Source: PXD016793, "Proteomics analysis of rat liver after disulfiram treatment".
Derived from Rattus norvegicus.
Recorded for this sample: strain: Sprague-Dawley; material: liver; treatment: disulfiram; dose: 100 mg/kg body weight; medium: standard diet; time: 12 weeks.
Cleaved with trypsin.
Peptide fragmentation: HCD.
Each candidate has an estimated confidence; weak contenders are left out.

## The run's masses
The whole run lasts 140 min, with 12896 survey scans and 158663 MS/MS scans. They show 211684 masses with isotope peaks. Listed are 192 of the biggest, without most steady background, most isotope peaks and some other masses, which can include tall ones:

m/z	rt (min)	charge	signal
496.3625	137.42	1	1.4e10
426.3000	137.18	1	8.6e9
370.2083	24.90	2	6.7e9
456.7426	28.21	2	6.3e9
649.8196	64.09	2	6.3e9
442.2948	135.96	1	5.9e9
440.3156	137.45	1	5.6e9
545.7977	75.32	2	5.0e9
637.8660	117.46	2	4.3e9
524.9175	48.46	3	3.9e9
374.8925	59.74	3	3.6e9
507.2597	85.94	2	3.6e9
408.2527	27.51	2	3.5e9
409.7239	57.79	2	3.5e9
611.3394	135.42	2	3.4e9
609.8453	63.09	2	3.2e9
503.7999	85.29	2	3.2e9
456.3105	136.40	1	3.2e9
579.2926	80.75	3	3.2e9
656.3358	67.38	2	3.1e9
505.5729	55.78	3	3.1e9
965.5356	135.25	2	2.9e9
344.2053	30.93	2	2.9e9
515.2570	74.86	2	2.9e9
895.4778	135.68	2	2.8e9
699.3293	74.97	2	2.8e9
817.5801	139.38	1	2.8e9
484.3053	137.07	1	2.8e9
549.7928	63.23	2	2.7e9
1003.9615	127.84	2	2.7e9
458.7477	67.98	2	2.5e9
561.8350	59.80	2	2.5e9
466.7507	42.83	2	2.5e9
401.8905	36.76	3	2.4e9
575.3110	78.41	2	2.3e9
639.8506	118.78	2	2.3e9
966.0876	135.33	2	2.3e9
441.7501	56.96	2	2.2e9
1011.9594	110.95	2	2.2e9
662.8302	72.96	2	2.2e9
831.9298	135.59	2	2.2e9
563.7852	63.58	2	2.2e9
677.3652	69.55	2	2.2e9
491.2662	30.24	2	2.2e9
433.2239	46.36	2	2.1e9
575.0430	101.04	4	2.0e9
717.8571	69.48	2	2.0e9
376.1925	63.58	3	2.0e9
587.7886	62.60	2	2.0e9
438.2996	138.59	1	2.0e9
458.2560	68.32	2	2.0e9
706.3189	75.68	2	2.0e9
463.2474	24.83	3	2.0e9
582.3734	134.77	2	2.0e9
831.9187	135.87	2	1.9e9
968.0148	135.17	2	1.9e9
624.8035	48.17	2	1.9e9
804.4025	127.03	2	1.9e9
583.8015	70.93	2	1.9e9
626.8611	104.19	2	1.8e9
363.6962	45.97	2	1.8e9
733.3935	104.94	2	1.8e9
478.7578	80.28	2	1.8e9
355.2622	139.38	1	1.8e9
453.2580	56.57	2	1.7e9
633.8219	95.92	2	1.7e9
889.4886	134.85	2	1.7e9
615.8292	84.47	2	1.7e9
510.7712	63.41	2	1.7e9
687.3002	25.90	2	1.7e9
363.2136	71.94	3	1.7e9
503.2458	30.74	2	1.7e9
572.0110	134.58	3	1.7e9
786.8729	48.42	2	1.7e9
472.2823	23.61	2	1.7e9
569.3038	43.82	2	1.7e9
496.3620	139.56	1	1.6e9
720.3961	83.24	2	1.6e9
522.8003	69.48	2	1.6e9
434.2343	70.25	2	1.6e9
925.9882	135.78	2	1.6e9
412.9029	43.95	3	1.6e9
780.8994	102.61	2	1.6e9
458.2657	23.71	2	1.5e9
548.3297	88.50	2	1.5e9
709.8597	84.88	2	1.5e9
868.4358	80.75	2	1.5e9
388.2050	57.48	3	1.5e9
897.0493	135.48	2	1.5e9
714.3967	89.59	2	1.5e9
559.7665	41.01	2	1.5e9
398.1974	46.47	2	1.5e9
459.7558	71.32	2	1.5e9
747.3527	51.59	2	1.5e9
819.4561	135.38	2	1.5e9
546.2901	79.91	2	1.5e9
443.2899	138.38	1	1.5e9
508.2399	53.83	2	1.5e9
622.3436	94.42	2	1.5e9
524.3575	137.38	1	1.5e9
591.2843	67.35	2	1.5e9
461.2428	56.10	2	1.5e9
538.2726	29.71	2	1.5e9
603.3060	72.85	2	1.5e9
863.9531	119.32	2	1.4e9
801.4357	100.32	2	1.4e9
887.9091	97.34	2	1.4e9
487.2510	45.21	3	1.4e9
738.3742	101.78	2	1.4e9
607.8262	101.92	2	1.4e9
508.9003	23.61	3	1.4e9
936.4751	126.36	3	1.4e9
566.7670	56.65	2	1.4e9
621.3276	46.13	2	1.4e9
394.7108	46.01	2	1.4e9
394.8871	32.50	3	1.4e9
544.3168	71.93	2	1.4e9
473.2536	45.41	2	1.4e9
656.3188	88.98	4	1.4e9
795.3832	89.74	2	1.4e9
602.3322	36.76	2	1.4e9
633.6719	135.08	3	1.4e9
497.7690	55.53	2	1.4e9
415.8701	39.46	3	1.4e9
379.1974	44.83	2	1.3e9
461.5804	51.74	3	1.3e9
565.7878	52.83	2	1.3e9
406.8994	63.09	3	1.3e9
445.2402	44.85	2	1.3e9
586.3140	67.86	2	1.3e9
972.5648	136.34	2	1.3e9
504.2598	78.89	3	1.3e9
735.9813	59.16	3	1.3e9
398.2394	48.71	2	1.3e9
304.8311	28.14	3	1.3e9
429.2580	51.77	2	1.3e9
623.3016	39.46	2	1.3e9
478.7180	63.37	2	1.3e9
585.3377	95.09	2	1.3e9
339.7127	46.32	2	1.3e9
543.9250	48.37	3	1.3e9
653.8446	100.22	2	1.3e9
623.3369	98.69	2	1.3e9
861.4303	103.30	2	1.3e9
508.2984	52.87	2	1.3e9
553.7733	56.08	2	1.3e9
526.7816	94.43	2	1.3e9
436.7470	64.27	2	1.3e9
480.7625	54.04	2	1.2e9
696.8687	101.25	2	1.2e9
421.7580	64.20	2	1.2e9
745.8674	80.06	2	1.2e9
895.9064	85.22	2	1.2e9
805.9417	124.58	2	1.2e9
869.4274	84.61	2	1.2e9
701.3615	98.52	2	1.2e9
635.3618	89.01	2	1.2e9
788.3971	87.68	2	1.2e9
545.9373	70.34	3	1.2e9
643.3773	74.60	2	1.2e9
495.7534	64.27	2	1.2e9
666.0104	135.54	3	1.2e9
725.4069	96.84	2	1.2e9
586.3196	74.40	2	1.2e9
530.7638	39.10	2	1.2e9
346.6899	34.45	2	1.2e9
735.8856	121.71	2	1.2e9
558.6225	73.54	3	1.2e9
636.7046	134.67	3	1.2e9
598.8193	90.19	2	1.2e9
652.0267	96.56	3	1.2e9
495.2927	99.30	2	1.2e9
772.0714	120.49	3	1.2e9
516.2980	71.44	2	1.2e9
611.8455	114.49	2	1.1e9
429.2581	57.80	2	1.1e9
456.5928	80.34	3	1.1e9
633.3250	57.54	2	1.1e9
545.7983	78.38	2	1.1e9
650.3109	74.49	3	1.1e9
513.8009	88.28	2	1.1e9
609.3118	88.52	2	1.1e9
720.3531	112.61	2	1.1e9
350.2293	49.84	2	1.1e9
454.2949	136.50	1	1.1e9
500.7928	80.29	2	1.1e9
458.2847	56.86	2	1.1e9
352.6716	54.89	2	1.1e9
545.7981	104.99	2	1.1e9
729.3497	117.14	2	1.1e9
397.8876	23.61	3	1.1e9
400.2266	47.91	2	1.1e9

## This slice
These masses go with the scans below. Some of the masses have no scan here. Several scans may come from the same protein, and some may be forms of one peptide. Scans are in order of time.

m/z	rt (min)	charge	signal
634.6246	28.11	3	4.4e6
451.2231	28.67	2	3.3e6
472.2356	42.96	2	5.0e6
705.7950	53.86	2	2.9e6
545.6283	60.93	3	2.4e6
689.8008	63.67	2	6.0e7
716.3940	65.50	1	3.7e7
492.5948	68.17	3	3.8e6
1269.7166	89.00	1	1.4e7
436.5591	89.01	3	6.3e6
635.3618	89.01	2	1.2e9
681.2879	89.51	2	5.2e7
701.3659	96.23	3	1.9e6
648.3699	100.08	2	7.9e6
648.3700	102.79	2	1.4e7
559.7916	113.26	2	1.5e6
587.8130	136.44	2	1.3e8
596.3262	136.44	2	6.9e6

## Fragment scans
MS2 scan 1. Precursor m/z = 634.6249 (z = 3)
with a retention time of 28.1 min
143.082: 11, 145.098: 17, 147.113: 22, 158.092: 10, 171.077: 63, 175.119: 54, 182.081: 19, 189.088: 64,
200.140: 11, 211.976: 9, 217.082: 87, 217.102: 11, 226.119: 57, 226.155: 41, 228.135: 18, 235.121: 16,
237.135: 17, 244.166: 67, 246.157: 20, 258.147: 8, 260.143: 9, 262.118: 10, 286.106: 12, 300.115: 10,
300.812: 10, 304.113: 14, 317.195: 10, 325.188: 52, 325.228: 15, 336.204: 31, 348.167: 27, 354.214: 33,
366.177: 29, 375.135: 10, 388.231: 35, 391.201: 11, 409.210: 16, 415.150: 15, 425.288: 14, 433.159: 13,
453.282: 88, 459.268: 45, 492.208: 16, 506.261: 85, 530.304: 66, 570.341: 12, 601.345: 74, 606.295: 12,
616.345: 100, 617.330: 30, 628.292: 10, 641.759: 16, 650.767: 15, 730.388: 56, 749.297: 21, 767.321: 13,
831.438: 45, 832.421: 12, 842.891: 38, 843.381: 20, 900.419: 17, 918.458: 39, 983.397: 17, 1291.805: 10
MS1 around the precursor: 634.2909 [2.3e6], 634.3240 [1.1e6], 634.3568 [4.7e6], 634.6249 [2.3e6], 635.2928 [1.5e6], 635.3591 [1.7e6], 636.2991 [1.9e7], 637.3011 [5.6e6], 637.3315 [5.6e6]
Peptide call: TDSEC[Carbamidomethyl]RPHSTEAAAAAAR via the M+1 peak (very high, 99%)
Protein: Chloride channel CLIC-like protein 1 (Clcc1, Q9WU61)
Interpreted peaks:
143.082: 11 [internal AA], 145.098: 17 [?], 147.113: 22 [?], 158.092: 10 [y1-NH3], 171.077: 63 [?], 175.119: 54 [y1], 182.081: 19 [?], 189.088: 64 [a2],
200.140: 11 [?], 211.976: 9 [?], 217.082: 87 [b2], 217.102: 11 [?], 226.119: 57 [?], 226.155: 41 [?], 228.135: 18 [?], 235.121: 16 [internal PH],
237.135: 17 [?], 244.166: 67 [?], 246.157: 20 [y2], 258.147: 8 [?], 260.143: 9 [?], 262.118: 10 [?], 286.106: 12 [b3-H2O], 300.115: 10 [?],
300.812: 10 [?], 304.113: 14 [b3], 317.195: 10 [y3], 325.188: 52 [?], 325.228: 15 [?], 336.204: 31 [?], 348.167: 27 [?], 354.214: 33 [?],
366.177: 29 [?], 375.135: 10 [?], 388.231: 35 [y4], 391.201: 11 [?], 409.210: 16 [?], 415.150: 15 [b4-H2O], 425.288: 14 [?], 433.159: 13 [b4],
453.282: 88 [?], 459.268: 45 [y5], 492.208: 16 [b8++], 506.261: 85 [?], 530.304: 66 [y6], 570.341: 12 [?], 601.345: 74 [y7], 606.295: 12 [?],
616.345: 100 [?], 617.330: 30 [?], 628.292: 10 [precursor-H2O+++], 641.759: 16 [b11-H2O++], 650.767: 15 [b11++], 730.388: 56 [y8], 749.297: 21 [b6], 767.321: 13 [?],
831.438: 45 [y9], 832.421: 12 [?], 842.891: 38 [y16++], 843.381: 20 [?], 900.419: 17 [y17++], 918.458: 39 [y10], 983.397: 17 [b8], 1291.805: 10 [?]

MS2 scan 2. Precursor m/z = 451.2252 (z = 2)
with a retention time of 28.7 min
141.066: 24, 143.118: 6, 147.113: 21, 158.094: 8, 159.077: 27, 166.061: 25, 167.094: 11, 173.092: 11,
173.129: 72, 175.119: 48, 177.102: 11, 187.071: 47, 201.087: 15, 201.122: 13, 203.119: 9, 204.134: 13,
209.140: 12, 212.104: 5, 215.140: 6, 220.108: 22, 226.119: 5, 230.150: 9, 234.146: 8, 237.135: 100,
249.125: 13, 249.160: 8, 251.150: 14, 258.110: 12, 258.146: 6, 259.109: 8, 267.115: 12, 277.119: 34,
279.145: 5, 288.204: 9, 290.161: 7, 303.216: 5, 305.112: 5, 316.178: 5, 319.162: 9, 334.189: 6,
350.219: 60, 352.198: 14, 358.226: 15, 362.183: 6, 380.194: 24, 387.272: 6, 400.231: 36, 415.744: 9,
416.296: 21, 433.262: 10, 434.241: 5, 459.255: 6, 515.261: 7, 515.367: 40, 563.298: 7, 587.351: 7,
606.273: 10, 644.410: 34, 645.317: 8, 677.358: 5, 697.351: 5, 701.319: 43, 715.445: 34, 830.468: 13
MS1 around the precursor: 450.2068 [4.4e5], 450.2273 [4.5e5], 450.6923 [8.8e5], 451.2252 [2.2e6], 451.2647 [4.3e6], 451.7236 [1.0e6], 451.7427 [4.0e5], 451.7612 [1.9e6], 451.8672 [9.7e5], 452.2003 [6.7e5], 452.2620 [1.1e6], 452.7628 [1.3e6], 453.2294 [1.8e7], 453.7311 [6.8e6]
Peptide call: SLGEDPQR (high, 90%)
Protein: GTP cyclohydrolase 1 (Gch1, P22288)
Interpreted peaks:
141.066: 24 [?], 143.118: 6 [?], 147.113: 21 [?], 158.094: 8 [y1-NH3], 159.077: 27 [?], 166.061: 25 [?], 167.094: 11 [?], 173.092: 11 [?],
173.129: 72 [a2], 175.119: 48 [y1], 177.102: 11 [?], 187.071: 47 [?], 201.087: 15 [?], 201.122: 13 [b2], 203.119: 9 [?], 204.134: 13 [?],
209.140: 12 [?], 212.104: 5 [?], 215.140: 6 [?], 220.108: 22 [?], 226.119: 5 [?], 230.150: 9 [a3], 234.146: 8 [?], 237.135: 100 [?],
249.125: 13 [y4-H2O++], 249.160: 8 [?], 251.150: 14 [?], 258.110: 12 [?], 258.146: 6 [b3], 259.109: 8 [?], 267.115: 12 [?], 277.119: 34 [?],
279.145: 5 [?], 288.204: 9 [?], 290.161: 7 [?], 303.216: 5 [?], 305.112: 5 [?], 316.178: 5 [?], 319.162: 9 [?], 334.189: 6 [?],
350.219: 60 [?], 352.198: 14 [?], 358.226: 15 [?], 362.183: 6 [?], 380.194: 24 [?], 387.272: 6 [?], 400.231: 36 [y3], 415.744: 9 [?],
416.296: 21 [?], 433.262: 10 [?], 434.241: 5 [?], 459.255: 6 [?], 515.261: 7 [y4], 515.367: 40 [?], 563.298: 7 [?], 587.351: 7 [?],
606.273: 10 [?], 644.410: 34 [?], 645.317: 8 [?], 677.358: 5 [?], 697.351: 5 [?], 701.319: 43 [y6], 715.445: 34 [?], 830.468: 13 [?]
Likely interfering peptide: ADAEVLRK (2+), giving y1 = 147.113; b2 = 187.071; b3 = 258.110; y2 = 303.216; y3 = 416.296; y4 = 515.367; y5 = 644.410; y6 = 715.445

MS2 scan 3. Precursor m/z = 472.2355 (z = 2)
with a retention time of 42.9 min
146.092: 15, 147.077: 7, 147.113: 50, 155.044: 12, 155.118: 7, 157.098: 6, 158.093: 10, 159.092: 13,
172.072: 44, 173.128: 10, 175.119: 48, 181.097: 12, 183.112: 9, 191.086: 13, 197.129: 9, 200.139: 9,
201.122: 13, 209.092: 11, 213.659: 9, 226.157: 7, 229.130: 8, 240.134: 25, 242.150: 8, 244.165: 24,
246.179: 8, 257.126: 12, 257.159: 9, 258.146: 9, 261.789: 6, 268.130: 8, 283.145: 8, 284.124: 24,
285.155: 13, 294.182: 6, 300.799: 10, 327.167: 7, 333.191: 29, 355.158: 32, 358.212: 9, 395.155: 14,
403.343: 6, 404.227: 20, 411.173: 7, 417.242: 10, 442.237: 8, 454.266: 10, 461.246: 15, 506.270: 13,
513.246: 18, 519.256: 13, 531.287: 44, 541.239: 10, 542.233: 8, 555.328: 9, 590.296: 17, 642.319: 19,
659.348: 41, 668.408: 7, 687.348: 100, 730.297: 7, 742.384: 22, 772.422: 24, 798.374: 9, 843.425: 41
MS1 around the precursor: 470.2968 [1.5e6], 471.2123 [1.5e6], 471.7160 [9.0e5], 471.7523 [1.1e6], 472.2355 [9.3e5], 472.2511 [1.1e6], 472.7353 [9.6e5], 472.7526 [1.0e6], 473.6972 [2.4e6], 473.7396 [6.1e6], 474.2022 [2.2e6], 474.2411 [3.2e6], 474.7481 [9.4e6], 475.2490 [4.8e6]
Peptide call: GAQPADAWK (very high, 99%)
Protein: GTP cyclohydrolase 1 (Gch1, P22288)
Interpreted peaks:
146.092: 15 [?], 147.077: 7 [?], 147.113: 50 [y1], 155.044: 12 [?], 155.118: 7 [?], 157.098: 6 [?], 158.093: 10 [?], 159.092: 13 [imm W],
172.072: 44 [?], 173.128: 10 [?], 175.119: 48 [?], 181.097: 12 [?], 183.112: 9 [?], 191.086: 13 [?], 197.129: 9 [?], 200.139: 9 [?],
201.122: 13 [?], 209.092: 11 [?], 213.659: 9 [?], 226.157: 7 [?], 229.130: 8 [a3], 240.134: 25 [?], 242.150: 8 [?], 244.165: 24 [?],
246.179: 8 [?], 257.126: 12 [b3], 257.159: 9 [?], 258.146: 9 [?], 261.789: 6 [?], 268.130: 8 [?], 283.145: 8 [?], 284.124: 24 [internal PAD],
285.155: 13 [?], 294.182: 6 [?], 300.799: 10 [?], 327.167: 7 [?], 333.191: 29 [y2], 355.158: 32 [?], 358.212: 9 [?], 395.155: 14 [?],
403.343: 6 [?], 404.227: 20 [y3], 411.173: 7 [?], 417.242: 10 [?], 442.237: 8 [?], 454.266: 10 [?], 461.246: 15 [?], 506.270: 13 [?],
513.246: 18 [?], 519.256: 13 [y4], 531.287: 44 [?], 541.239: 10 [internal PADAW], 542.233: 8 [?], 555.328: 9 [?], 590.296: 17 [y5], 642.319: 19 [?],
659.348: 41 [?], 668.408: 7 [?], 687.348: 100 [y6], 730.297: 7 [?], 742.384: 22 [?], 772.422: 24 [?], 798.374: 9 [y7-NH3], 843.425: 41 [?]

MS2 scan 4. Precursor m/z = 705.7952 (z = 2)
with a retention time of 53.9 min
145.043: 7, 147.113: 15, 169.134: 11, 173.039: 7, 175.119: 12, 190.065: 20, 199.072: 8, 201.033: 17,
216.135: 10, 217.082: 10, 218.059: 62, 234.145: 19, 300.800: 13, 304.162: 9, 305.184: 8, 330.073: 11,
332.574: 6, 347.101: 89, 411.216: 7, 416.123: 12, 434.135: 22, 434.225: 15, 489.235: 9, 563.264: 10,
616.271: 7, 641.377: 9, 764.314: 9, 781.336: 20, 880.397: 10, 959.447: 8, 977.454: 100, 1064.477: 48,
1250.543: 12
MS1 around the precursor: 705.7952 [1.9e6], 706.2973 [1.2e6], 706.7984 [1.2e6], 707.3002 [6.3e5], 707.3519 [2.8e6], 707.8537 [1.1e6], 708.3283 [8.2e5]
Peptide call: C[Carbamidomethyl]GESPVW[Dioxidation]EEASK (high, 90%)
Protein: Regucalcin (Rgn, Q03336)
Interpreted peaks:
145.043: 7 [?], 147.113: 15 [y1], 169.134: 11 [?], 173.039: 7 [?], 175.119: 12 [?], 190.065: 20 [a2], 199.072: 8 [internal ES-H2O], 201.033: 17 [?],
216.135: 10 [y2-H2O], 217.082: 10 [internal ES], 218.059: 62 [b2], 234.145: 19 [y2], 300.800: 13 [?], 304.162: 9 [?], 305.184: 8 [y3], 330.073: 11 [?],
332.574: 6 [?], 347.101: 89 [b3], 411.216: 7 [?], 416.123: 12 [b4-H2O], 434.135: 22 [b4], 434.225: 15 [y4], 489.235: 9 [y8++], 563.264: 10 [y5],
616.271: 7 [?], 641.377: 9 [?], 764.314: 9 [y6-NH3], 781.336: 20 [y6], 880.397: 10 [y7], 959.447: 8 [y8-H2O], 977.454: 100 [y8], 1064.477: 48 [y9],
1250.543: 12 [y11]

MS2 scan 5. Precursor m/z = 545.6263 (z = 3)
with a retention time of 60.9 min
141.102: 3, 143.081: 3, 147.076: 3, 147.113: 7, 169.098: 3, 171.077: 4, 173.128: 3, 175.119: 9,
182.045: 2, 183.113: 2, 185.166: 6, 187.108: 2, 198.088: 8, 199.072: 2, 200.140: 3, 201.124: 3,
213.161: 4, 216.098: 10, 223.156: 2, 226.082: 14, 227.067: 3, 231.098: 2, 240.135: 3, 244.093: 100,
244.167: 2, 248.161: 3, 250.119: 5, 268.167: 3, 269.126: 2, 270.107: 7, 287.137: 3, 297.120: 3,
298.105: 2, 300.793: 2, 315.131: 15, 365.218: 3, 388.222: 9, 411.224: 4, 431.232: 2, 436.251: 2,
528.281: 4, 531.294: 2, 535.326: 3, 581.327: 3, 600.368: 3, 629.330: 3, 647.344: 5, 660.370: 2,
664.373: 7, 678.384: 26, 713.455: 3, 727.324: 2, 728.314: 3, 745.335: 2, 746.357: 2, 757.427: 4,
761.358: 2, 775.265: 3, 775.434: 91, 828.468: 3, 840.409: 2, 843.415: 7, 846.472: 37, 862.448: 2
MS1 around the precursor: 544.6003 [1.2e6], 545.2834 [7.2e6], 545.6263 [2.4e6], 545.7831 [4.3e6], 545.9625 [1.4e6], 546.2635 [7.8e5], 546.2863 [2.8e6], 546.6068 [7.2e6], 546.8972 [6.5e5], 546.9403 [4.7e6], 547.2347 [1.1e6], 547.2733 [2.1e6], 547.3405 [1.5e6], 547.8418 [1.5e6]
Peptide call: unknown

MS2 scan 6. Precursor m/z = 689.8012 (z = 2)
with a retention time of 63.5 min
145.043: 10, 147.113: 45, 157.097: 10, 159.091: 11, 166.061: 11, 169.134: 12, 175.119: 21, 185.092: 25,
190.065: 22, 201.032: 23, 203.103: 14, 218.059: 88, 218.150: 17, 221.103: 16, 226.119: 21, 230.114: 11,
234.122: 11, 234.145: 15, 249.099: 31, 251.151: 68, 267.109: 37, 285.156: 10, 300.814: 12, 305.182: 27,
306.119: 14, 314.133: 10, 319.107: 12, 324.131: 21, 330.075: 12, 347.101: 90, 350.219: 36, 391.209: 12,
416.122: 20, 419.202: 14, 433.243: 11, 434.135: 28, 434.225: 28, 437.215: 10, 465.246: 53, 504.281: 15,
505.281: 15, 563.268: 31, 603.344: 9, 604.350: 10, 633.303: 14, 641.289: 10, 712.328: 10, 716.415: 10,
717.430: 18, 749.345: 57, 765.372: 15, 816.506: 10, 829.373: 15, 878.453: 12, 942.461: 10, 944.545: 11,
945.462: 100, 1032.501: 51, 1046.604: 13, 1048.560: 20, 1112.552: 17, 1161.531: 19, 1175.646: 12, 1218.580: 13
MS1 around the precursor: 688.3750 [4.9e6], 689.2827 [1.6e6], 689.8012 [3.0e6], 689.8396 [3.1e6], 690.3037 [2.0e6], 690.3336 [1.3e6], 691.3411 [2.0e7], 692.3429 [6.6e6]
Against scan 4, this peptide measures about 31.99 Da lighter. Shared peaks include scan 4's b2, b3, b4, y1, y2, y3, y4 and y5. Moved by the same mass: scan 4's y6 to 749.345, y8 to 945.462, y9 to 1032.501.
Peptide call: C[Carbamidomethyl]GESPVWEEASK (very high, 99%)
Protein: Regucalcin (Rgn, Q03336)
Interpreted peaks:
145.043: 10 [?], 147.113: 45 [y1], 157.097: 10 [internal SP-CO], 159.091: 11 [imm W], 166.061: 11 [?], 169.134: 12 [?], 175.119: 21 [?], 185.092: 25 [internal SP],
190.065: 22 [a2], 201.032: 23 [?], 203.103: 14 [?], 218.059: 88 [b2], 218.150: 17 [?], 221.103: 16 [?], 226.119: 21 [?], 230.114: 11 [?],
234.122: 11 [?], 234.145: 15 [y2], 249.099: 31 [?], 251.151: 68 [?], 267.109: 37 [?], 285.156: 10 [?], 300.814: 12 [?], 305.182: 27 [y3],
306.119: 14 [?], 314.133: 10 [internal ESP], 319.107: 12 [a3], 324.131: 21 [?], 330.075: 12 [?], 347.101: 90 [b3], 350.219: 36 [?], 391.209: 12 [?],
416.122: 20 [b4-H2O], 419.202: 14 [?], 433.243: 11 [?], 434.135: 28 [b4], 434.225: 28 [y4], 437.215: 10 [?], 465.246: 53 [?], 504.281: 15 [?],
505.281: 15 [?], 563.268: 31 [y5], 603.344: 9 [?], 604.350: 10 [?], 633.303: 14 [?], 641.289: 10 [internal PVWEE], 712.328: 10 [internal PVWEEA], 716.415: 10 [?],
717.430: 18 [?], 749.345: 57 [y6], 765.372: 15 [?], 816.506: 10 [?], 829.373: 15 [?], 878.453: 12 [?], 942.461: 10 [?], 944.545: 11 [?],
945.462: 100 [y8], 1032.501: 51 [y9], 1046.604: 13 [?], 1048.560: 20 [?], 1112.552: 17 [?], 1161.531: 19 [y10], 1175.646: 12 [?], 1218.580: 13 [?]
Likely interfering peptide: EHGLIFM[Oxidation]ETSAK (2+), giving y2 = 218.150; b2 = 267.109; b3 = 324.131; b4 = 437.215; y7 = 829.373; y8 = 942.461

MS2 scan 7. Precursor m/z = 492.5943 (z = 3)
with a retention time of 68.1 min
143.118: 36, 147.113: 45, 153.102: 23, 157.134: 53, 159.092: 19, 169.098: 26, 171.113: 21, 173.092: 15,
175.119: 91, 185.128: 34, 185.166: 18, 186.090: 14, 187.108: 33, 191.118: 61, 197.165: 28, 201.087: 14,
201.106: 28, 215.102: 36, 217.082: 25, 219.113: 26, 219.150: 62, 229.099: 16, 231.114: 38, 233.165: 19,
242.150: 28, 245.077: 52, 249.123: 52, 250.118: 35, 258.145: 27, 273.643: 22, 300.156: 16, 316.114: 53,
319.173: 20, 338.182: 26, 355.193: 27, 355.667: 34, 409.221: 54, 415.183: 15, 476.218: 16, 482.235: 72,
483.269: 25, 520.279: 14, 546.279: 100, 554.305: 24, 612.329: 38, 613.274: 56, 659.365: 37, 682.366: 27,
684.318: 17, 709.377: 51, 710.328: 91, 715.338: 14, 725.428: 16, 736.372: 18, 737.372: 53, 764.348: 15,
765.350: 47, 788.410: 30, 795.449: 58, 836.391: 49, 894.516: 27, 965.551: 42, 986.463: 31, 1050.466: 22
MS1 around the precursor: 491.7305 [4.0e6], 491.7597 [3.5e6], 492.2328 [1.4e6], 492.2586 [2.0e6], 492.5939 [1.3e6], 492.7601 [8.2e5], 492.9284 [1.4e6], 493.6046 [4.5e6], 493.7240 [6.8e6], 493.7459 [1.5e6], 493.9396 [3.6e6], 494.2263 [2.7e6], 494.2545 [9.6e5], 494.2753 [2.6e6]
Peptide call: EVSHEVIQHELR (very low, 30%)
Interpreted peaks:
143.118: 36 [?], 147.113: 45 [?], 153.102: 23 [?], 157.134: 53 [?], 159.092: 19 [?], 169.098: 26 [?], 171.113: 21 [?], 173.092: 15 [?],
175.119: 91 [y1], 185.128: 34 [?], 185.166: 18 [?], 186.090: 14 [?], 187.108: 33 [?], 191.118: 61 [?], 197.165: 28 [?], 201.087: 14 [?],
201.106: 28 [?], 215.102: 36 [?], 217.082: 25 [?], 219.113: 26 [?], 219.150: 62 [?], 229.099: 16 [?], 231.114: 38 [?], 233.165: 19 [?],
242.150: 28 [?], 245.077: 52 [?], 249.123: 52 [?], 250.118: 35 [?], 258.145: 27 [?], 273.643: 22 [?], 300.156: 16 [?], 316.114: 53 [?],
319.173: 20 [?], 338.182: 26 [?], 355.193: 27 [?], 355.667: 34 [?], 409.221: 54 [?], 415.183: 15 [?], 476.218: 16 [?], 482.235: 72 [?],
483.269: 25 [?], 520.279: 14 [?], 546.279: 100 [?], 554.305: 24 [y4], 612.329: 38 [?], 613.274: 56 [?], 659.365: 37 [?], 682.366: 27 [y5],
684.318: 17 [?], 709.377: 51 [?], 710.328: 91 [?], 715.338: 14 [?], 725.428: 16 [?], 736.372: 18 [?], 737.372: 53 [?], 764.348: 15 [?],
765.350: 47 [?], 788.410: 30 [?], 795.449: 58 [y6], 836.391: 49 [?], 894.516: 27 [y7], 965.551: 42 [?], 986.463: 31 [?], 1050.466: 22 [?]

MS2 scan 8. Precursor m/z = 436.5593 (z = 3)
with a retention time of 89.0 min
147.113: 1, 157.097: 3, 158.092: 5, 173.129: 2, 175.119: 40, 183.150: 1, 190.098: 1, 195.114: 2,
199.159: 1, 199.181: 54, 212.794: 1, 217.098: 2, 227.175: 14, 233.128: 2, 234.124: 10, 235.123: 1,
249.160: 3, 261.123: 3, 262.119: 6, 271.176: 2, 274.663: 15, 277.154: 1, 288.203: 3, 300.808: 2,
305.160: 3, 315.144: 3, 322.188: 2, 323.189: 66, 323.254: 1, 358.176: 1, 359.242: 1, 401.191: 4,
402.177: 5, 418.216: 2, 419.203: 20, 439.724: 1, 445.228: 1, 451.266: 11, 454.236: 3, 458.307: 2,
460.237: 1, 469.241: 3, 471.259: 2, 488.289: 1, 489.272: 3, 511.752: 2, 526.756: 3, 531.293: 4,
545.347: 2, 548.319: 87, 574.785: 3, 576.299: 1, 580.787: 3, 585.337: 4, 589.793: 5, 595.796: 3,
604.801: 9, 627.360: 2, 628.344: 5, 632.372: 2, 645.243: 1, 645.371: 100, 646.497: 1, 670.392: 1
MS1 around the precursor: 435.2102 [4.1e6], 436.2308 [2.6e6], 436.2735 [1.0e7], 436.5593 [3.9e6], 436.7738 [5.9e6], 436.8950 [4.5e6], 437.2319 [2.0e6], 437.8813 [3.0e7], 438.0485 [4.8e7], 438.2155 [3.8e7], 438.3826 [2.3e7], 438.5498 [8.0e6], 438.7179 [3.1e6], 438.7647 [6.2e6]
Peptide call: VGVDAPVSSVALR with a calcium ion in place of two protons (+37.947 Da); the site is not settled (low, 40%)
Protein: Regucalcin (Rgn, Q03336), if the peptide is right
Interpreted peaks:
147.113: 1 [?], 157.097: 3 [b2], 158.092: 5 [y1-NH3], 173.129: 2 [?], 175.119: 40 [y1], 183.150: 1 [?], 190.098: 1 [?], 195.114: 2 [?],
199.159: 1 [?], 199.181: 54 [?], 212.794: 1 [?], 217.098: 2 [?], 227.175: 14 [?], 233.128: 2 [?], 234.124: 10 [?], 235.123: 1 [?],
249.160: 3 [?], 261.123: 3 [?], 262.119: 6 [?], 271.176: 2 [y2-NH3], 274.663: 15 [?], 277.154: 1 [?], 288.203: 3 [y2], 300.808: 2 [?],
305.160: 3 [?], 315.144: 3 [?], 322.188: 2 [?], 323.189: 66 [?], 323.254: 1 [?], 358.176: 1 [?], 359.242: 1 [y3], 401.191: 4 [?],
402.177: 5 [?], 418.216: 2 [?], 419.203: 20 [?], 439.724: 1 [?], 445.228: 1 [?], 451.266: 11 [?], 454.236: 3 [?], 458.307: 2 [y4],
460.237: 1 [?], 469.241: 3 [?], 471.259: 2 [?], 488.289: 1 [?], 489.272: 3 [?], 511.752: 2 [?], 526.756: 3 [y10++], 531.293: 4 [?],
545.347: 2 [?], 548.319: 87 [?], 574.785: 3 [?], 576.299: 1 [?], 580.787: 3 [?], 585.337: 4 [?], 589.793: 5 [?], 595.796: 3 [y12-H2O++],
604.801: 9 [y12++], 627.360: 2 [?], 628.344: 5 [?], 632.372: 2 [y6], 645.243: 1 [?], 645.371: 100 [?], 646.497: 1 [?], 670.392: 1 [?]

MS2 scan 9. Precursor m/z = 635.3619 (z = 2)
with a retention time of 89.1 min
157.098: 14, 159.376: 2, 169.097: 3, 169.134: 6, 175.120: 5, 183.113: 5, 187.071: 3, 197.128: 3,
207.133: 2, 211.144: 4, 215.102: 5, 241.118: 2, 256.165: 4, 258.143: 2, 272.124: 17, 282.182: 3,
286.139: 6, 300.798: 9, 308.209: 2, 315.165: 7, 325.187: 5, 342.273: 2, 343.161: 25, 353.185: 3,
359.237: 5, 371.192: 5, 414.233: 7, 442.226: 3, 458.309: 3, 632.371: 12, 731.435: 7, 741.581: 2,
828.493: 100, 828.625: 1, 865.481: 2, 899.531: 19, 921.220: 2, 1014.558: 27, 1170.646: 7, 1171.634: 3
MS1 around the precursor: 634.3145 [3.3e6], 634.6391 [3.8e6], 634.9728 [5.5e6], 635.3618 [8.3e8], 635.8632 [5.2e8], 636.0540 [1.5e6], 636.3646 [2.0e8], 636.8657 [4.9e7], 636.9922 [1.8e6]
Peptide call: VGVDAPVSSVALR (very high, 99%)
Protein: Regucalcin (Rgn, Q03336)
Interpreted peaks:
157.098: 14 [b2], 159.376: 2 [?], 169.097: 3 [internal AP], 169.134: 6 [internal PV-CO], 175.120: 5 [y1], 183.113: 5 [?], 187.071: 3 [internal DA], 197.128: 3 [internal PV],
207.133: 2 [?], 211.144: 4 [?], 215.102: 5 [internal VD], 241.118: 2 [?], 256.165: 4 [b3], 258.143: 2 [internal SVA], 272.124: 17 [internal GVD], 282.182: 3 [?],
286.139: 6 [internal VDA], 300.798: 9 [?], 308.209: 2 [?], 315.165: 7 [?], 325.187: 5 [?], 342.273: 2 [?], 343.161: 25 [internal GVDA], 353.185: 3 [b4-H2O],
359.237: 5 [y3], 371.192: 5 [b4], 414.233: 7 [a5], 442.226: 3 [b5], 458.309: 3 [y4], 632.371: 12 [y6], 731.435: 7 [y7], 741.581: 2 [?],
828.493: 100 [y8], 828.625: 1 [?], 865.481: 2 [?], 899.531: 19 [y9], 921.220: 2 [?], 1014.558: 27 [y10], 1170.646: 7 [y12], 1171.634: 3 [?]

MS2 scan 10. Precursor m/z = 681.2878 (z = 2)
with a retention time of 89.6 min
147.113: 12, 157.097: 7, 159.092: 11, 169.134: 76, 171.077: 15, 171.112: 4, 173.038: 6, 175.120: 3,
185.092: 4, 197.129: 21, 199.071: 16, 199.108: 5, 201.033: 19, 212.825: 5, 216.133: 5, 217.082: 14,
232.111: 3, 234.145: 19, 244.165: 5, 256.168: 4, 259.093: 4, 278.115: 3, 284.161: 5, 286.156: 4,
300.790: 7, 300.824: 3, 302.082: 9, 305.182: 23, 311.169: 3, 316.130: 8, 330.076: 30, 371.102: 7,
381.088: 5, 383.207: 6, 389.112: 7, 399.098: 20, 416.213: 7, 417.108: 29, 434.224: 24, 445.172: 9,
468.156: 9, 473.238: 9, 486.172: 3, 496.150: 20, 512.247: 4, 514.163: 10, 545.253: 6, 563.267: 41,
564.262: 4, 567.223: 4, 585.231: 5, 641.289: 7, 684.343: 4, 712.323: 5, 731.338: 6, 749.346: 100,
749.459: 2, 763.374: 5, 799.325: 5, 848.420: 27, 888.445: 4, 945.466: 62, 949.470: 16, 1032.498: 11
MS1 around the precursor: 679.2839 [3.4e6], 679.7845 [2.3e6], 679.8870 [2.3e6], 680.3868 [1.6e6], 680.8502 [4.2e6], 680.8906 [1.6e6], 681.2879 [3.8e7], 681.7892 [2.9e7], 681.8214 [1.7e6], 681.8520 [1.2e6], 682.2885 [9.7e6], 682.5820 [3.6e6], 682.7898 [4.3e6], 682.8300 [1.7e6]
Against scan 6, the neutral mass is about 17.03 Da lighter. Recurring here: that scan's y1, y2, y3, y4, y5, y6, y8 and y9. Moved by the same mass: that scan's b2 to 201.033, b3 to 330.076, b4 to 417.108.
Peptide call: C[Pyro-carbamidomethyl]GESPVWEEASK (moderate, 75%)
Protein: Regucalcin (Rgn, Q03336), if the peptide is right
Interpreted peaks:
147.113: 12 [y1], 157.097: 7 [internal SP-CO], 159.092: 11 [imm W], 169.134: 76 [internal PV-CO], 171.077: 15 [?], 171.112: 4 [?], 173.038: 6 [a2], 175.120: 3 [?],
185.092: 4 [internal SP], 197.129: 21 [internal PV], 199.071: 16 [internal ES-H2O], 199.108: 5 [?], 201.033: 19 [b2], 212.825: 5 [?], 216.133: 5 [y2-H2O], 217.082: 14 [internal ES],
232.111: 3 [?], 234.145: 19 [y2], 244.165: 5 [?], 256.168: 4 [?], 259.093: 4 [internal EE], 278.115: 3 [?], 284.161: 5 [internal SPV], 286.156: 4 [internal VW],
300.790: 7 [?], 300.824: 3 [?], 302.082: 9 [a3], 305.182: 23 [y3], 311.169: 3 [?], 316.130: 8 [internal WE], 330.076: 30 [b3], 371.102: 7 [?],
381.088: 5 [?], 383.207: 6 [internal PVW], 389.112: 7 [a4], 399.098: 20 [b4-H2O], 416.213: 7 [y4-H2O], 417.108: 29 [b4], 434.224: 24 [y4], 445.172: 9 [internal WEE],
468.156: 9 [?], 473.238: 9 [y8++], 486.172: 3 [?], 496.150: 20 [b5-H2O], 512.247: 4 [internal PVWE], 514.163: 10 [b5], 545.253: 6 [y5-H2O], 563.267: 41 [y5],
564.262: 4 [?], 567.223: 4 [?], 585.231: 5 [?], 641.289: 7 [internal PVWEE], 684.343: 4 [?], 712.323: 5 [?], 731.338: 6 [y6-H2O], 749.346: 100 [y6],
749.459: 2 [?], 763.374: 5 [?], 799.325: 5 [?], 848.420: 27 [y7], 888.445: 4 [?], 945.466: 62 [y8], 949.470: 16 [?], 1032.498: 11 [y9]

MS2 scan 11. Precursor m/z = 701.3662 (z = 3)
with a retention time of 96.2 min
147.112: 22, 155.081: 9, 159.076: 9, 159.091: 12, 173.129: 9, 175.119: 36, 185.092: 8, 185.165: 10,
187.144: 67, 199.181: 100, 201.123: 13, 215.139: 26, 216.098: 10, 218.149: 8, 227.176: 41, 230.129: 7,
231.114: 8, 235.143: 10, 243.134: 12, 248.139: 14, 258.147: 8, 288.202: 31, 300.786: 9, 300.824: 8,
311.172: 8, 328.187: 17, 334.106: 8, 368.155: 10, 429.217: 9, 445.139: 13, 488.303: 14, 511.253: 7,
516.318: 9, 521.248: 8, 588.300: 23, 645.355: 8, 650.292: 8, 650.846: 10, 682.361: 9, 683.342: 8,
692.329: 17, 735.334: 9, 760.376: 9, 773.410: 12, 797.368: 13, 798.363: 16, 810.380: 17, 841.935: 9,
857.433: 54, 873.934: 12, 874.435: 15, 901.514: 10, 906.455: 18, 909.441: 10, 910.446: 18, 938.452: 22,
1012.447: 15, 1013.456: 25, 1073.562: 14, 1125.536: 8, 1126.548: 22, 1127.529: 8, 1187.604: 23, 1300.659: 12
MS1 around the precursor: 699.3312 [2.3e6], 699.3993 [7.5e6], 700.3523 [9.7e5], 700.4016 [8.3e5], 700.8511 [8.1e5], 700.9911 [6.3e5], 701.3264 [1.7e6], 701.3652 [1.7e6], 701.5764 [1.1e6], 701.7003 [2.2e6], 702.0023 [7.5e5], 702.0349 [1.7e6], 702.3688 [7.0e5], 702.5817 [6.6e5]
Peptide call: LLEGEM[Oxidation]LLNGDKQEVEIR (very high, 99%)
Protein: Queuosine 5'-phosphate N-glycosylase/hydrolase (Qng1, A6KAK3)
Interpreted peaks:
147.112: 22 [?], 155.081: 9 [?], 159.076: 9 [?], 159.091: 12 [?], 173.129: 9 [?], 175.119: 36 [y1], 185.092: 8 [?], 185.165: 10 [?],
187.144: 67 [?], 199.181: 100 [a2], 201.123: 13 [?], 215.139: 26 [?], 216.098: 10 [?], 218.149: 8 [?], 227.176: 41 [b2], 230.129: 7 [?],
231.114: 8 [?], 235.143: 10 [?], 243.134: 12 [?], 248.139: 14 [?], 258.147: 8 [?], 288.202: 31 [y2], 300.786: 9 [?], 300.824: 8 [?],
311.172: 8 [?], 328.187: 17 [?], 334.106: 8 [internal GEM[Oxidation]], 368.155: 10 [?], 429.217: 9 [?], 445.139: 13 [?], 488.303: 14 [?], 511.253: 7 [?],
516.318: 9 [y4], 521.248: 8 [?], 588.300: 23 [?], 645.355: 8 [y5], 650.292: 8 [?], 650.846: 10 [y11++], 682.361: 9 [?], 683.342: 8 [?],
692.329: 17 [?], 735.334: 9 [?], 760.376: 9 [?], 773.410: 12 [y6], 797.368: 13 [?], 798.363: 16 [?], 810.380: 17 [?], 841.935: 9 [y15-CH4SO++],
857.433: 54 [?], 873.934: 12 [y15++], 874.435: 15 [y15++ M+1], 901.514: 10 [y7], 906.455: 18 [y16-CH4SO++], 909.441: 10 [?], 910.446: 18 [?], 938.452: 22 [y16++],
1012.447: 15 [?], 1013.456: 25 [?], 1073.562: 14 [y9], 1125.536: 8 [?], 1126.548: 22 [?], 1127.529: 8 [?], 1187.604: 23 [y10], 1300.659: 12 [?]

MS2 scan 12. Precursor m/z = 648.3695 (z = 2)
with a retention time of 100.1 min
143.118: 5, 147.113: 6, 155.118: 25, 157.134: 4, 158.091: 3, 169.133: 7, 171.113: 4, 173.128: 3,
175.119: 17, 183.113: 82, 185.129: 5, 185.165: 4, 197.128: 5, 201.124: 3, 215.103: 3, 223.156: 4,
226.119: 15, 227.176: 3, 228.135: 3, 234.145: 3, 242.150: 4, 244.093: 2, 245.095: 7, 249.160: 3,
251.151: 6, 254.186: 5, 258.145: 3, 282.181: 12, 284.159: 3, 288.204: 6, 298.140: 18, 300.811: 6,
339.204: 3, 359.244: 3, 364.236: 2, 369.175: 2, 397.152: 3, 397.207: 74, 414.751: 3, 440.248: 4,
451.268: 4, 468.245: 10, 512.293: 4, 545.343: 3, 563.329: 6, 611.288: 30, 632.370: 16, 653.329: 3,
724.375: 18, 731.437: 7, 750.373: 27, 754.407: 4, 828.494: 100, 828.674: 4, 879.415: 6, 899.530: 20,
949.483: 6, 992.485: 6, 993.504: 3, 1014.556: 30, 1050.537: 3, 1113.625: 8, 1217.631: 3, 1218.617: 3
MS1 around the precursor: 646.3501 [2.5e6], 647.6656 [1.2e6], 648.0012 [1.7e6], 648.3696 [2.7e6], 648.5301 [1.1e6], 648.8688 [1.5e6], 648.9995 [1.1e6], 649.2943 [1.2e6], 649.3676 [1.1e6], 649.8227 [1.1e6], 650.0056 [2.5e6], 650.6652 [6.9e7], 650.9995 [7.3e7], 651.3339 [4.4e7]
Relative to scan 9, the neutral mass is about 26.02 Da heavier. Recurring here: that scan's y1, y3, y6, y7, y8, y9 and y10. Shifted by that mass: that scan's b2 to 183.113, b3 to 282.181, b4 to 397.207, b5 to 468.245.
Peptide call: [Delta:H(2)C(2)]-VGVDAPVSSVALR (high, 90%)
Protein: Regucalcin (Rgn, Q03336)
Interpreted peaks:
143.118: 5 [internal VA-CO], 147.113: 6 [?], 155.118: 25 [a2], 157.134: 4 [internal AL-CO], 158.091: 3 [y1-NH3], 169.133: 7 [internal PV-CO], 171.113: 4 [internal VA], 173.128: 3 [?],
175.119: 17 [y1], 183.113: 82 [b2], 185.129: 5 [internal AL], 185.165: 4 [?], 197.128: 5 [internal PV], 201.124: 3 [?], 215.103: 3 [internal VD], 223.156: 4 [?],
226.119: 15 [?], 227.176: 3 [?], 228.135: 3 [?], 234.145: 3 [?], 242.150: 4 [?], 244.093: 2 [?], 245.095: 7 [?], 249.160: 3 [?],
251.151: 6 [?], 254.186: 5 [a3], 258.145: 3 [internal SVA], 282.181: 12 [b3], 284.159: 3 [internal PVS], 288.204: 6 [y2], 298.140: 18 [?], 300.811: 6 [?],
339.204: 3 [?], 359.244: 3 [y3], 364.236: 2 [?], 369.175: 2 [?], 397.152: 3 [?], 397.207: 74 [b4], 414.751: 3 [y8++], 440.248: 4 [a5],
451.268: 4 [?], 468.245: 10 [b5], 512.293: 4 [?], 545.343: 3 [y5], 563.329: 6 [?], 611.288: 30 [?], 632.370: 16 [y6], 653.329: 3 [?],
724.375: 18 [?], 731.437: 7 [y7], 750.373: 27 [?], 754.407: 4 [?], 828.494: 100 [y8], 828.674: 4 [?], 879.415: 6 [?], 899.530: 20 [y9],
949.483: 6 [?], 992.485: 6 [?], 993.504: 3 [?], 1014.556: 30 [y10], 1050.537: 3 [?], 1113.625: 8 [y11], 1217.631: 3 [?], 1218.617: 3 [?]

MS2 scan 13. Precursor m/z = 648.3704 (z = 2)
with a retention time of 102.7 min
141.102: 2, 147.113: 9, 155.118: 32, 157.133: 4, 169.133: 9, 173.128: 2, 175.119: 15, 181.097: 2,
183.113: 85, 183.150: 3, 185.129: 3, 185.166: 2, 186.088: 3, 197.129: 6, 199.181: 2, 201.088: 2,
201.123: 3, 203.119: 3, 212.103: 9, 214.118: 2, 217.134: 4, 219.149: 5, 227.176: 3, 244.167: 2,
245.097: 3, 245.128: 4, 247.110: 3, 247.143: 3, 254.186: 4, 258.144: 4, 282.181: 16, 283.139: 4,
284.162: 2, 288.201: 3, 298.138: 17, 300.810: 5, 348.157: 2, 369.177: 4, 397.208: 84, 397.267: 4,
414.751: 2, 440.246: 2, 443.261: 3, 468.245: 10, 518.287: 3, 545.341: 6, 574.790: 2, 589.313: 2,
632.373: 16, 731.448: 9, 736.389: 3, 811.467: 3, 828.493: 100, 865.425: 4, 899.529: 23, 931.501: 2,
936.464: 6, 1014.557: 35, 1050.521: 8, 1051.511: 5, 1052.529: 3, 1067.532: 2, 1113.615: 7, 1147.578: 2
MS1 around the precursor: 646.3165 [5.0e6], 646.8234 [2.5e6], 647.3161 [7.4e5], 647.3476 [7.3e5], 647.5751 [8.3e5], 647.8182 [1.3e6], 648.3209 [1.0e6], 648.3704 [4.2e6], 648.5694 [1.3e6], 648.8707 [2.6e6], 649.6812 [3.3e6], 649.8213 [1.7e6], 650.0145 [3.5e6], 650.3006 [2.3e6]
The same precursor as scan 12, but 3 min later. The peaks in common include scan 12's y1, y2, y5, y6, y8, y8++, y9 and y10.
Peptide call: [Delta:H(2)C(2)]-VGVDAPVSSVALR (high, 90%)
Protein: Regucalcin (Rgn, Q03336)
Interpreted peaks:
141.102: 2 [?], 147.113: 9 [?], 155.118: 32 [a2], 157.133: 4 [internal AL-CO], 169.133: 9 [internal PV-CO], 173.128: 2 [?], 175.119: 15 [y1], 181.097: 2 [?],
183.113: 85 [b2], 183.150: 3 [?], 185.129: 3 [internal AL], 185.166: 2 [?], 186.088: 3 [?], 197.129: 6 [internal PV], 199.181: 2 [?], 201.088: 2 [?],
201.123: 3 [?], 203.119: 3 [?], 212.103: 9 [?], 214.118: 2 [?], 217.134: 4 [?], 219.149: 5 [?], 227.176: 3 [?], 244.167: 2 [?],
245.097: 3 [?], 245.128: 4 [?], 247.110: 3 [?], 247.143: 3 [?], 254.186: 4 [a3], 258.144: 4 [internal SVA], 282.181: 16 [b3], 283.139: 4 [?],
284.162: 2 [internal PVS], 288.201: 3 [y2], 298.138: 17 [?], 300.810: 5 [?], 348.157: 2 [?], 369.177: 4 [?], 397.208: 84 [b4], 397.267: 4 [?],
414.751: 2 [y8++], 440.246: 2 [?], 443.261: 3 [?], 468.245: 10 [b5], 518.287: 3 [?], 545.341: 6 [y5], 574.790: 2 [?], 589.313: 2 [?],
632.373: 16 [y6], 731.448: 9 [?], 736.389: 3 [?], 811.467: 3 [y8-NH3], 828.493: 100 [y8], 865.425: 4 [?], 899.529: 23 [y9], 931.501: 2 [?],
936.464: 6 [?], 1014.557: 35 [y10], 1050.521: 8 [?], 1051.511: 5 [?], 1052.529: 3 [?], 1067.532: 2 [?], 1113.615: 7 [?], 1147.578: 2 [?]

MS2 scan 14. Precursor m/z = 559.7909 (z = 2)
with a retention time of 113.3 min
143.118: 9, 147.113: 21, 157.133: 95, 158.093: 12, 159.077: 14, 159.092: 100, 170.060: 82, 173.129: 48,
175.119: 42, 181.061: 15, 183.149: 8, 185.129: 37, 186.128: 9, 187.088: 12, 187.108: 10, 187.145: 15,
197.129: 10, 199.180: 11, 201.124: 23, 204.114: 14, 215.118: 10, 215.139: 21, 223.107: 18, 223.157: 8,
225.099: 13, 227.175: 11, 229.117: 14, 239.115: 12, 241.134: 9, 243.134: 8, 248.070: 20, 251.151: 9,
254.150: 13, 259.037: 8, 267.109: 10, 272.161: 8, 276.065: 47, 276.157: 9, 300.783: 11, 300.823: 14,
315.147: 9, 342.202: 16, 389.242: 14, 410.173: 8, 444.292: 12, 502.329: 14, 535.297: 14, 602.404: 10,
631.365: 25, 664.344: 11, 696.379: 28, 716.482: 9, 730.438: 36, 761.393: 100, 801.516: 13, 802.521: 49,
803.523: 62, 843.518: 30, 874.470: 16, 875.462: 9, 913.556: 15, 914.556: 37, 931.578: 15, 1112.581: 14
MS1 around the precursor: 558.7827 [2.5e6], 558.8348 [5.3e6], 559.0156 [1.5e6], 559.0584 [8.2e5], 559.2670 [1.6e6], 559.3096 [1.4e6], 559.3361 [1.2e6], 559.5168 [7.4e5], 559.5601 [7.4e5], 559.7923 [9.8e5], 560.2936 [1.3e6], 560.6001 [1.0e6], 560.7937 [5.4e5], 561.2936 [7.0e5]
Peptide call: DC[Carbamidomethyl]LVELLEK (very high, 99%)
Protein: Queuosine 5'-phosphate N-glycosylase/hydrolase (Qng1, A6KAK3)
Interpreted peaks:
143.118: 9 [?], 147.113: 21 [y1], 157.133: 95 [?], 158.093: 12 [?], 159.077: 14 [?], 159.092: 100 [?], 170.060: 82 [?], 173.129: 48 [?],
175.119: 42 [?], 181.061: 15 [?], 183.149: 8 [?], 185.129: 37 [?], 186.128: 9 [?], 187.088: 12 [?], 187.108: 10 [?], 187.145: 15 [?],
197.129: 10 [?], 199.180: 11 [?], 201.124: 23 [?], 204.114: 14 [?], 215.118: 10 [?], 215.139: 21 [?], 223.107: 18 [?], 223.157: 8 [?],
225.099: 13 [?], 227.175: 11 [?], 229.117: 14 [?], 239.115: 12 [?], 241.134: 9 [?], 243.134: 8 [?], 248.070: 20 [a2], 251.151: 9 [?],
254.150: 13 [?], 259.037: 8 [?], 267.109: 10 [?], 272.161: 8 [?], 276.065: 47 [b2], 276.157: 9 [y2], 300.783: 11 [?], 300.823: 14 [?],
315.147: 9 [?], 342.202: 16 [?], 389.242: 14 [y3], 410.173: 8 [?], 444.292: 12 [?], 502.329: 14 [y4], 535.297: 14 [?], 602.404: 10 [?],
631.365: 25 [y5], 664.344: 11 [?], 696.379: 28 [?], 716.482: 9 [?], 730.438: 36 [y6], 761.393: 100 [?], 801.516: 13 [?], 802.521: 49 [?],
803.523: 62 [?], 843.518: 30 [y7], 874.470: 16 [?], 875.462: 9 [?], 913.556: 15 [?], 914.556: 37 [?], 931.578: 15 [?], 1112.581: 14 [?]
Likely interfering peptide: LASLTLSHNAITHLPENVFR (4+), giving y1 = 175.119; b2 = 185.129; b3 = 272.161; y4 = 535.297; y5 = 664.344; y6 = 761.393; y9 = 1112.581

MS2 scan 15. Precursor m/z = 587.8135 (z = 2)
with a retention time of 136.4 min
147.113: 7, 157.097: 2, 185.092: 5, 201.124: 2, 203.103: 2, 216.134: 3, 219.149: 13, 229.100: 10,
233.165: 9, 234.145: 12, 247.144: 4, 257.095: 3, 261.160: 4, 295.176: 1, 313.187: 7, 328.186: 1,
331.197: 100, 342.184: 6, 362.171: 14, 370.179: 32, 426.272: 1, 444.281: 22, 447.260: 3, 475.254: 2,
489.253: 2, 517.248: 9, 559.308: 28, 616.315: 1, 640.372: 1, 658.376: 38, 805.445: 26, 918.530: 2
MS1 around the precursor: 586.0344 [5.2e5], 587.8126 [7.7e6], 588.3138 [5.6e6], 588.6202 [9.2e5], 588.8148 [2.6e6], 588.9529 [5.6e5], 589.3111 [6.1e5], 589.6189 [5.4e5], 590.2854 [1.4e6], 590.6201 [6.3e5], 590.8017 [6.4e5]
Peptide call: C[Pyro-carbamidomethyl]LLFVDIPSK (moderate, 75%)
Protein: Regucalcin (Rgn, Q03336), if the peptide is right
Interpreted peaks:
147.113: 7 [y1], 157.097: 2 [internal PS-CO], 185.092: 5 [internal PS], 201.124: 2 [?], 203.103: 2 [?], 216.134: 3 [y2-H2O], 219.149: 13 [internal FV-CO], 229.100: 10 [a2],
233.165: 9 [internal LF-CO], 234.145: 12 [y2], 247.144: 4 [internal FV], 257.095: 3 [b2], 261.160: 4 [internal LF], 295.176: 1 [?], 313.187: 7 [y3-H2O], 328.186: 1 [internal VDI],
331.197: 100 [y3], 342.184: 6 [a3], 362.171: 14 [internal FVD], 370.179: 32 [b3], 426.272: 1 [y4-H2O], 444.281: 22 [y4], 447.260: 3 [?], 475.254: 2 [internal LFVD],
489.253: 2 [a4], 517.248: 9 [b4], 559.308: 28 [y5], 616.315: 1 [b5], 640.372: 1 [y6-H2O], 658.376: 38 [y6], 805.445: 26 [y7], 918.530: 2 [y8]

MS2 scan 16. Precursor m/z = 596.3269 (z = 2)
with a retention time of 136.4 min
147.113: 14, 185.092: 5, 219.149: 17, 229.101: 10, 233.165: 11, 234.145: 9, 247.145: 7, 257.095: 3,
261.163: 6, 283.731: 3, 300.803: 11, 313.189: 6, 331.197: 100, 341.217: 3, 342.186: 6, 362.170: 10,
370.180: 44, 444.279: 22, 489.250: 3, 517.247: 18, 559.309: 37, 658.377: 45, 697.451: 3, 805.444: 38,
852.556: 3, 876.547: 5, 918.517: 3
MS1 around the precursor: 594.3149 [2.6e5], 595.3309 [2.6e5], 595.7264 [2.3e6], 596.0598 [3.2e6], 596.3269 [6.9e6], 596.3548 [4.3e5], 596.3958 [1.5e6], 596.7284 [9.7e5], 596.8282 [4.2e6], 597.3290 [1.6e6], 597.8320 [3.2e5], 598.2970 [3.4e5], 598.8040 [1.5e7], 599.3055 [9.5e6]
Peptide call: C[Carbamidomethyl]LLFVDIPSK (very high, 99%)
Protein: Regucalcin (Rgn, Q03336)
Interpreted peaks:
147.113: 14 [y1], 185.092: 5 [internal PS], 219.149: 17 [internal FV-CO], 229.101: 10 [?], 233.165: 11 [?], 234.145: 9 [y2], 247.145: 7 [internal FV], 257.095: 3 [?],
261.163: 6 [?], 283.731: 3 [?], 300.803: 11 [?], 313.189: 6 [y3-H2O], 331.197: 100 [y3], 341.217: 3 [?], 342.186: 6 [?], 362.170: 10 [internal FVD],
370.180: 44 [?], 444.279: 22 [y4], 489.250: 3 [?], 517.247: 18 [?], 559.309: 37 [y5], 658.377: 45 [y6], 697.451: 3 [?], 805.444: 38 [y7],
852.556: 3 [?], 876.547: 5 [?], 918.517: 3 [?]

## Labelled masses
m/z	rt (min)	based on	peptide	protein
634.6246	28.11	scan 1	TDSEC[Carbamidomethyl]RPHSTEAAAAAAR via the M+1 peak	Clcc1
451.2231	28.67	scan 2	SLGEDPQR	Gch1
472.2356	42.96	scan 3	GAQPADAWK	Gch1
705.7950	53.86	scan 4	C[Carbamidomethyl]GESPVW[Dioxidation]EEASK	Rgn
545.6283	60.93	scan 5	not assigned	-
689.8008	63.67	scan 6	C[Carbamidomethyl]GESPVWEEASK	Rgn
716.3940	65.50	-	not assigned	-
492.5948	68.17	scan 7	EVSHEVIQHELR (only a guess)	-
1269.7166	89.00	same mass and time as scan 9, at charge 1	VGVDAPVSSVALR	Rgn
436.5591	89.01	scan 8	VGVDAPVSSVALR with a calcium ion in place of two protons (+37.947 Da); the site is not settled (only a guess)	Rgn, if the peptide is right
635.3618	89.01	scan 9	VGVDAPVSSVALR	Rgn
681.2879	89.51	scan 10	C[Pyro-carbamidomethyl]GESPVWEEASK (uncertain)	Rgn, if the peptide is right
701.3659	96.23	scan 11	LLEGEM[Oxidation]LLNGDKQEVEIR	Qng1
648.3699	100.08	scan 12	[Delta:H(2)C(2)]-VGVDAPVSSVALR	Rgn
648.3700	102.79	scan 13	[Delta:H(2)C(2)]-VGVDAPVSSVALR	Rgn
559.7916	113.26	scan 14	DC[Carbamidomethyl]LVELLEK	Qng1
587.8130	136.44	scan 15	C[Pyro-carbamidomethyl]LLFVDIPSK (uncertain)	Rgn, if the peptide is right
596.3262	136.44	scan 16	C[Carbamidomethyl]LLFVDIPSK	Rgn

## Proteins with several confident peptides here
- Scans 2 and 3: 2 peptides of GTP cyclohydrolase 1 (Gch1, P22288). These scans cover residues 37-45 and 72-79 of its 241 residues.
- Scans 4, 6, 9, 12, 13 and 16: 3 peptides of Regucalcin (Rgn, Q03336). These scans cover residues 16-37 and 52-64 of its 299 residues. Scans 8, 10 and 15 may belong here too.
- Scans 11 and 14: 2 peptides of Queuosine 5'-phosphate N-glycosylase/hydrolase (Qng1, A6KAK3). These scans cover residues 262-279 and 291-299 of its 341 residues.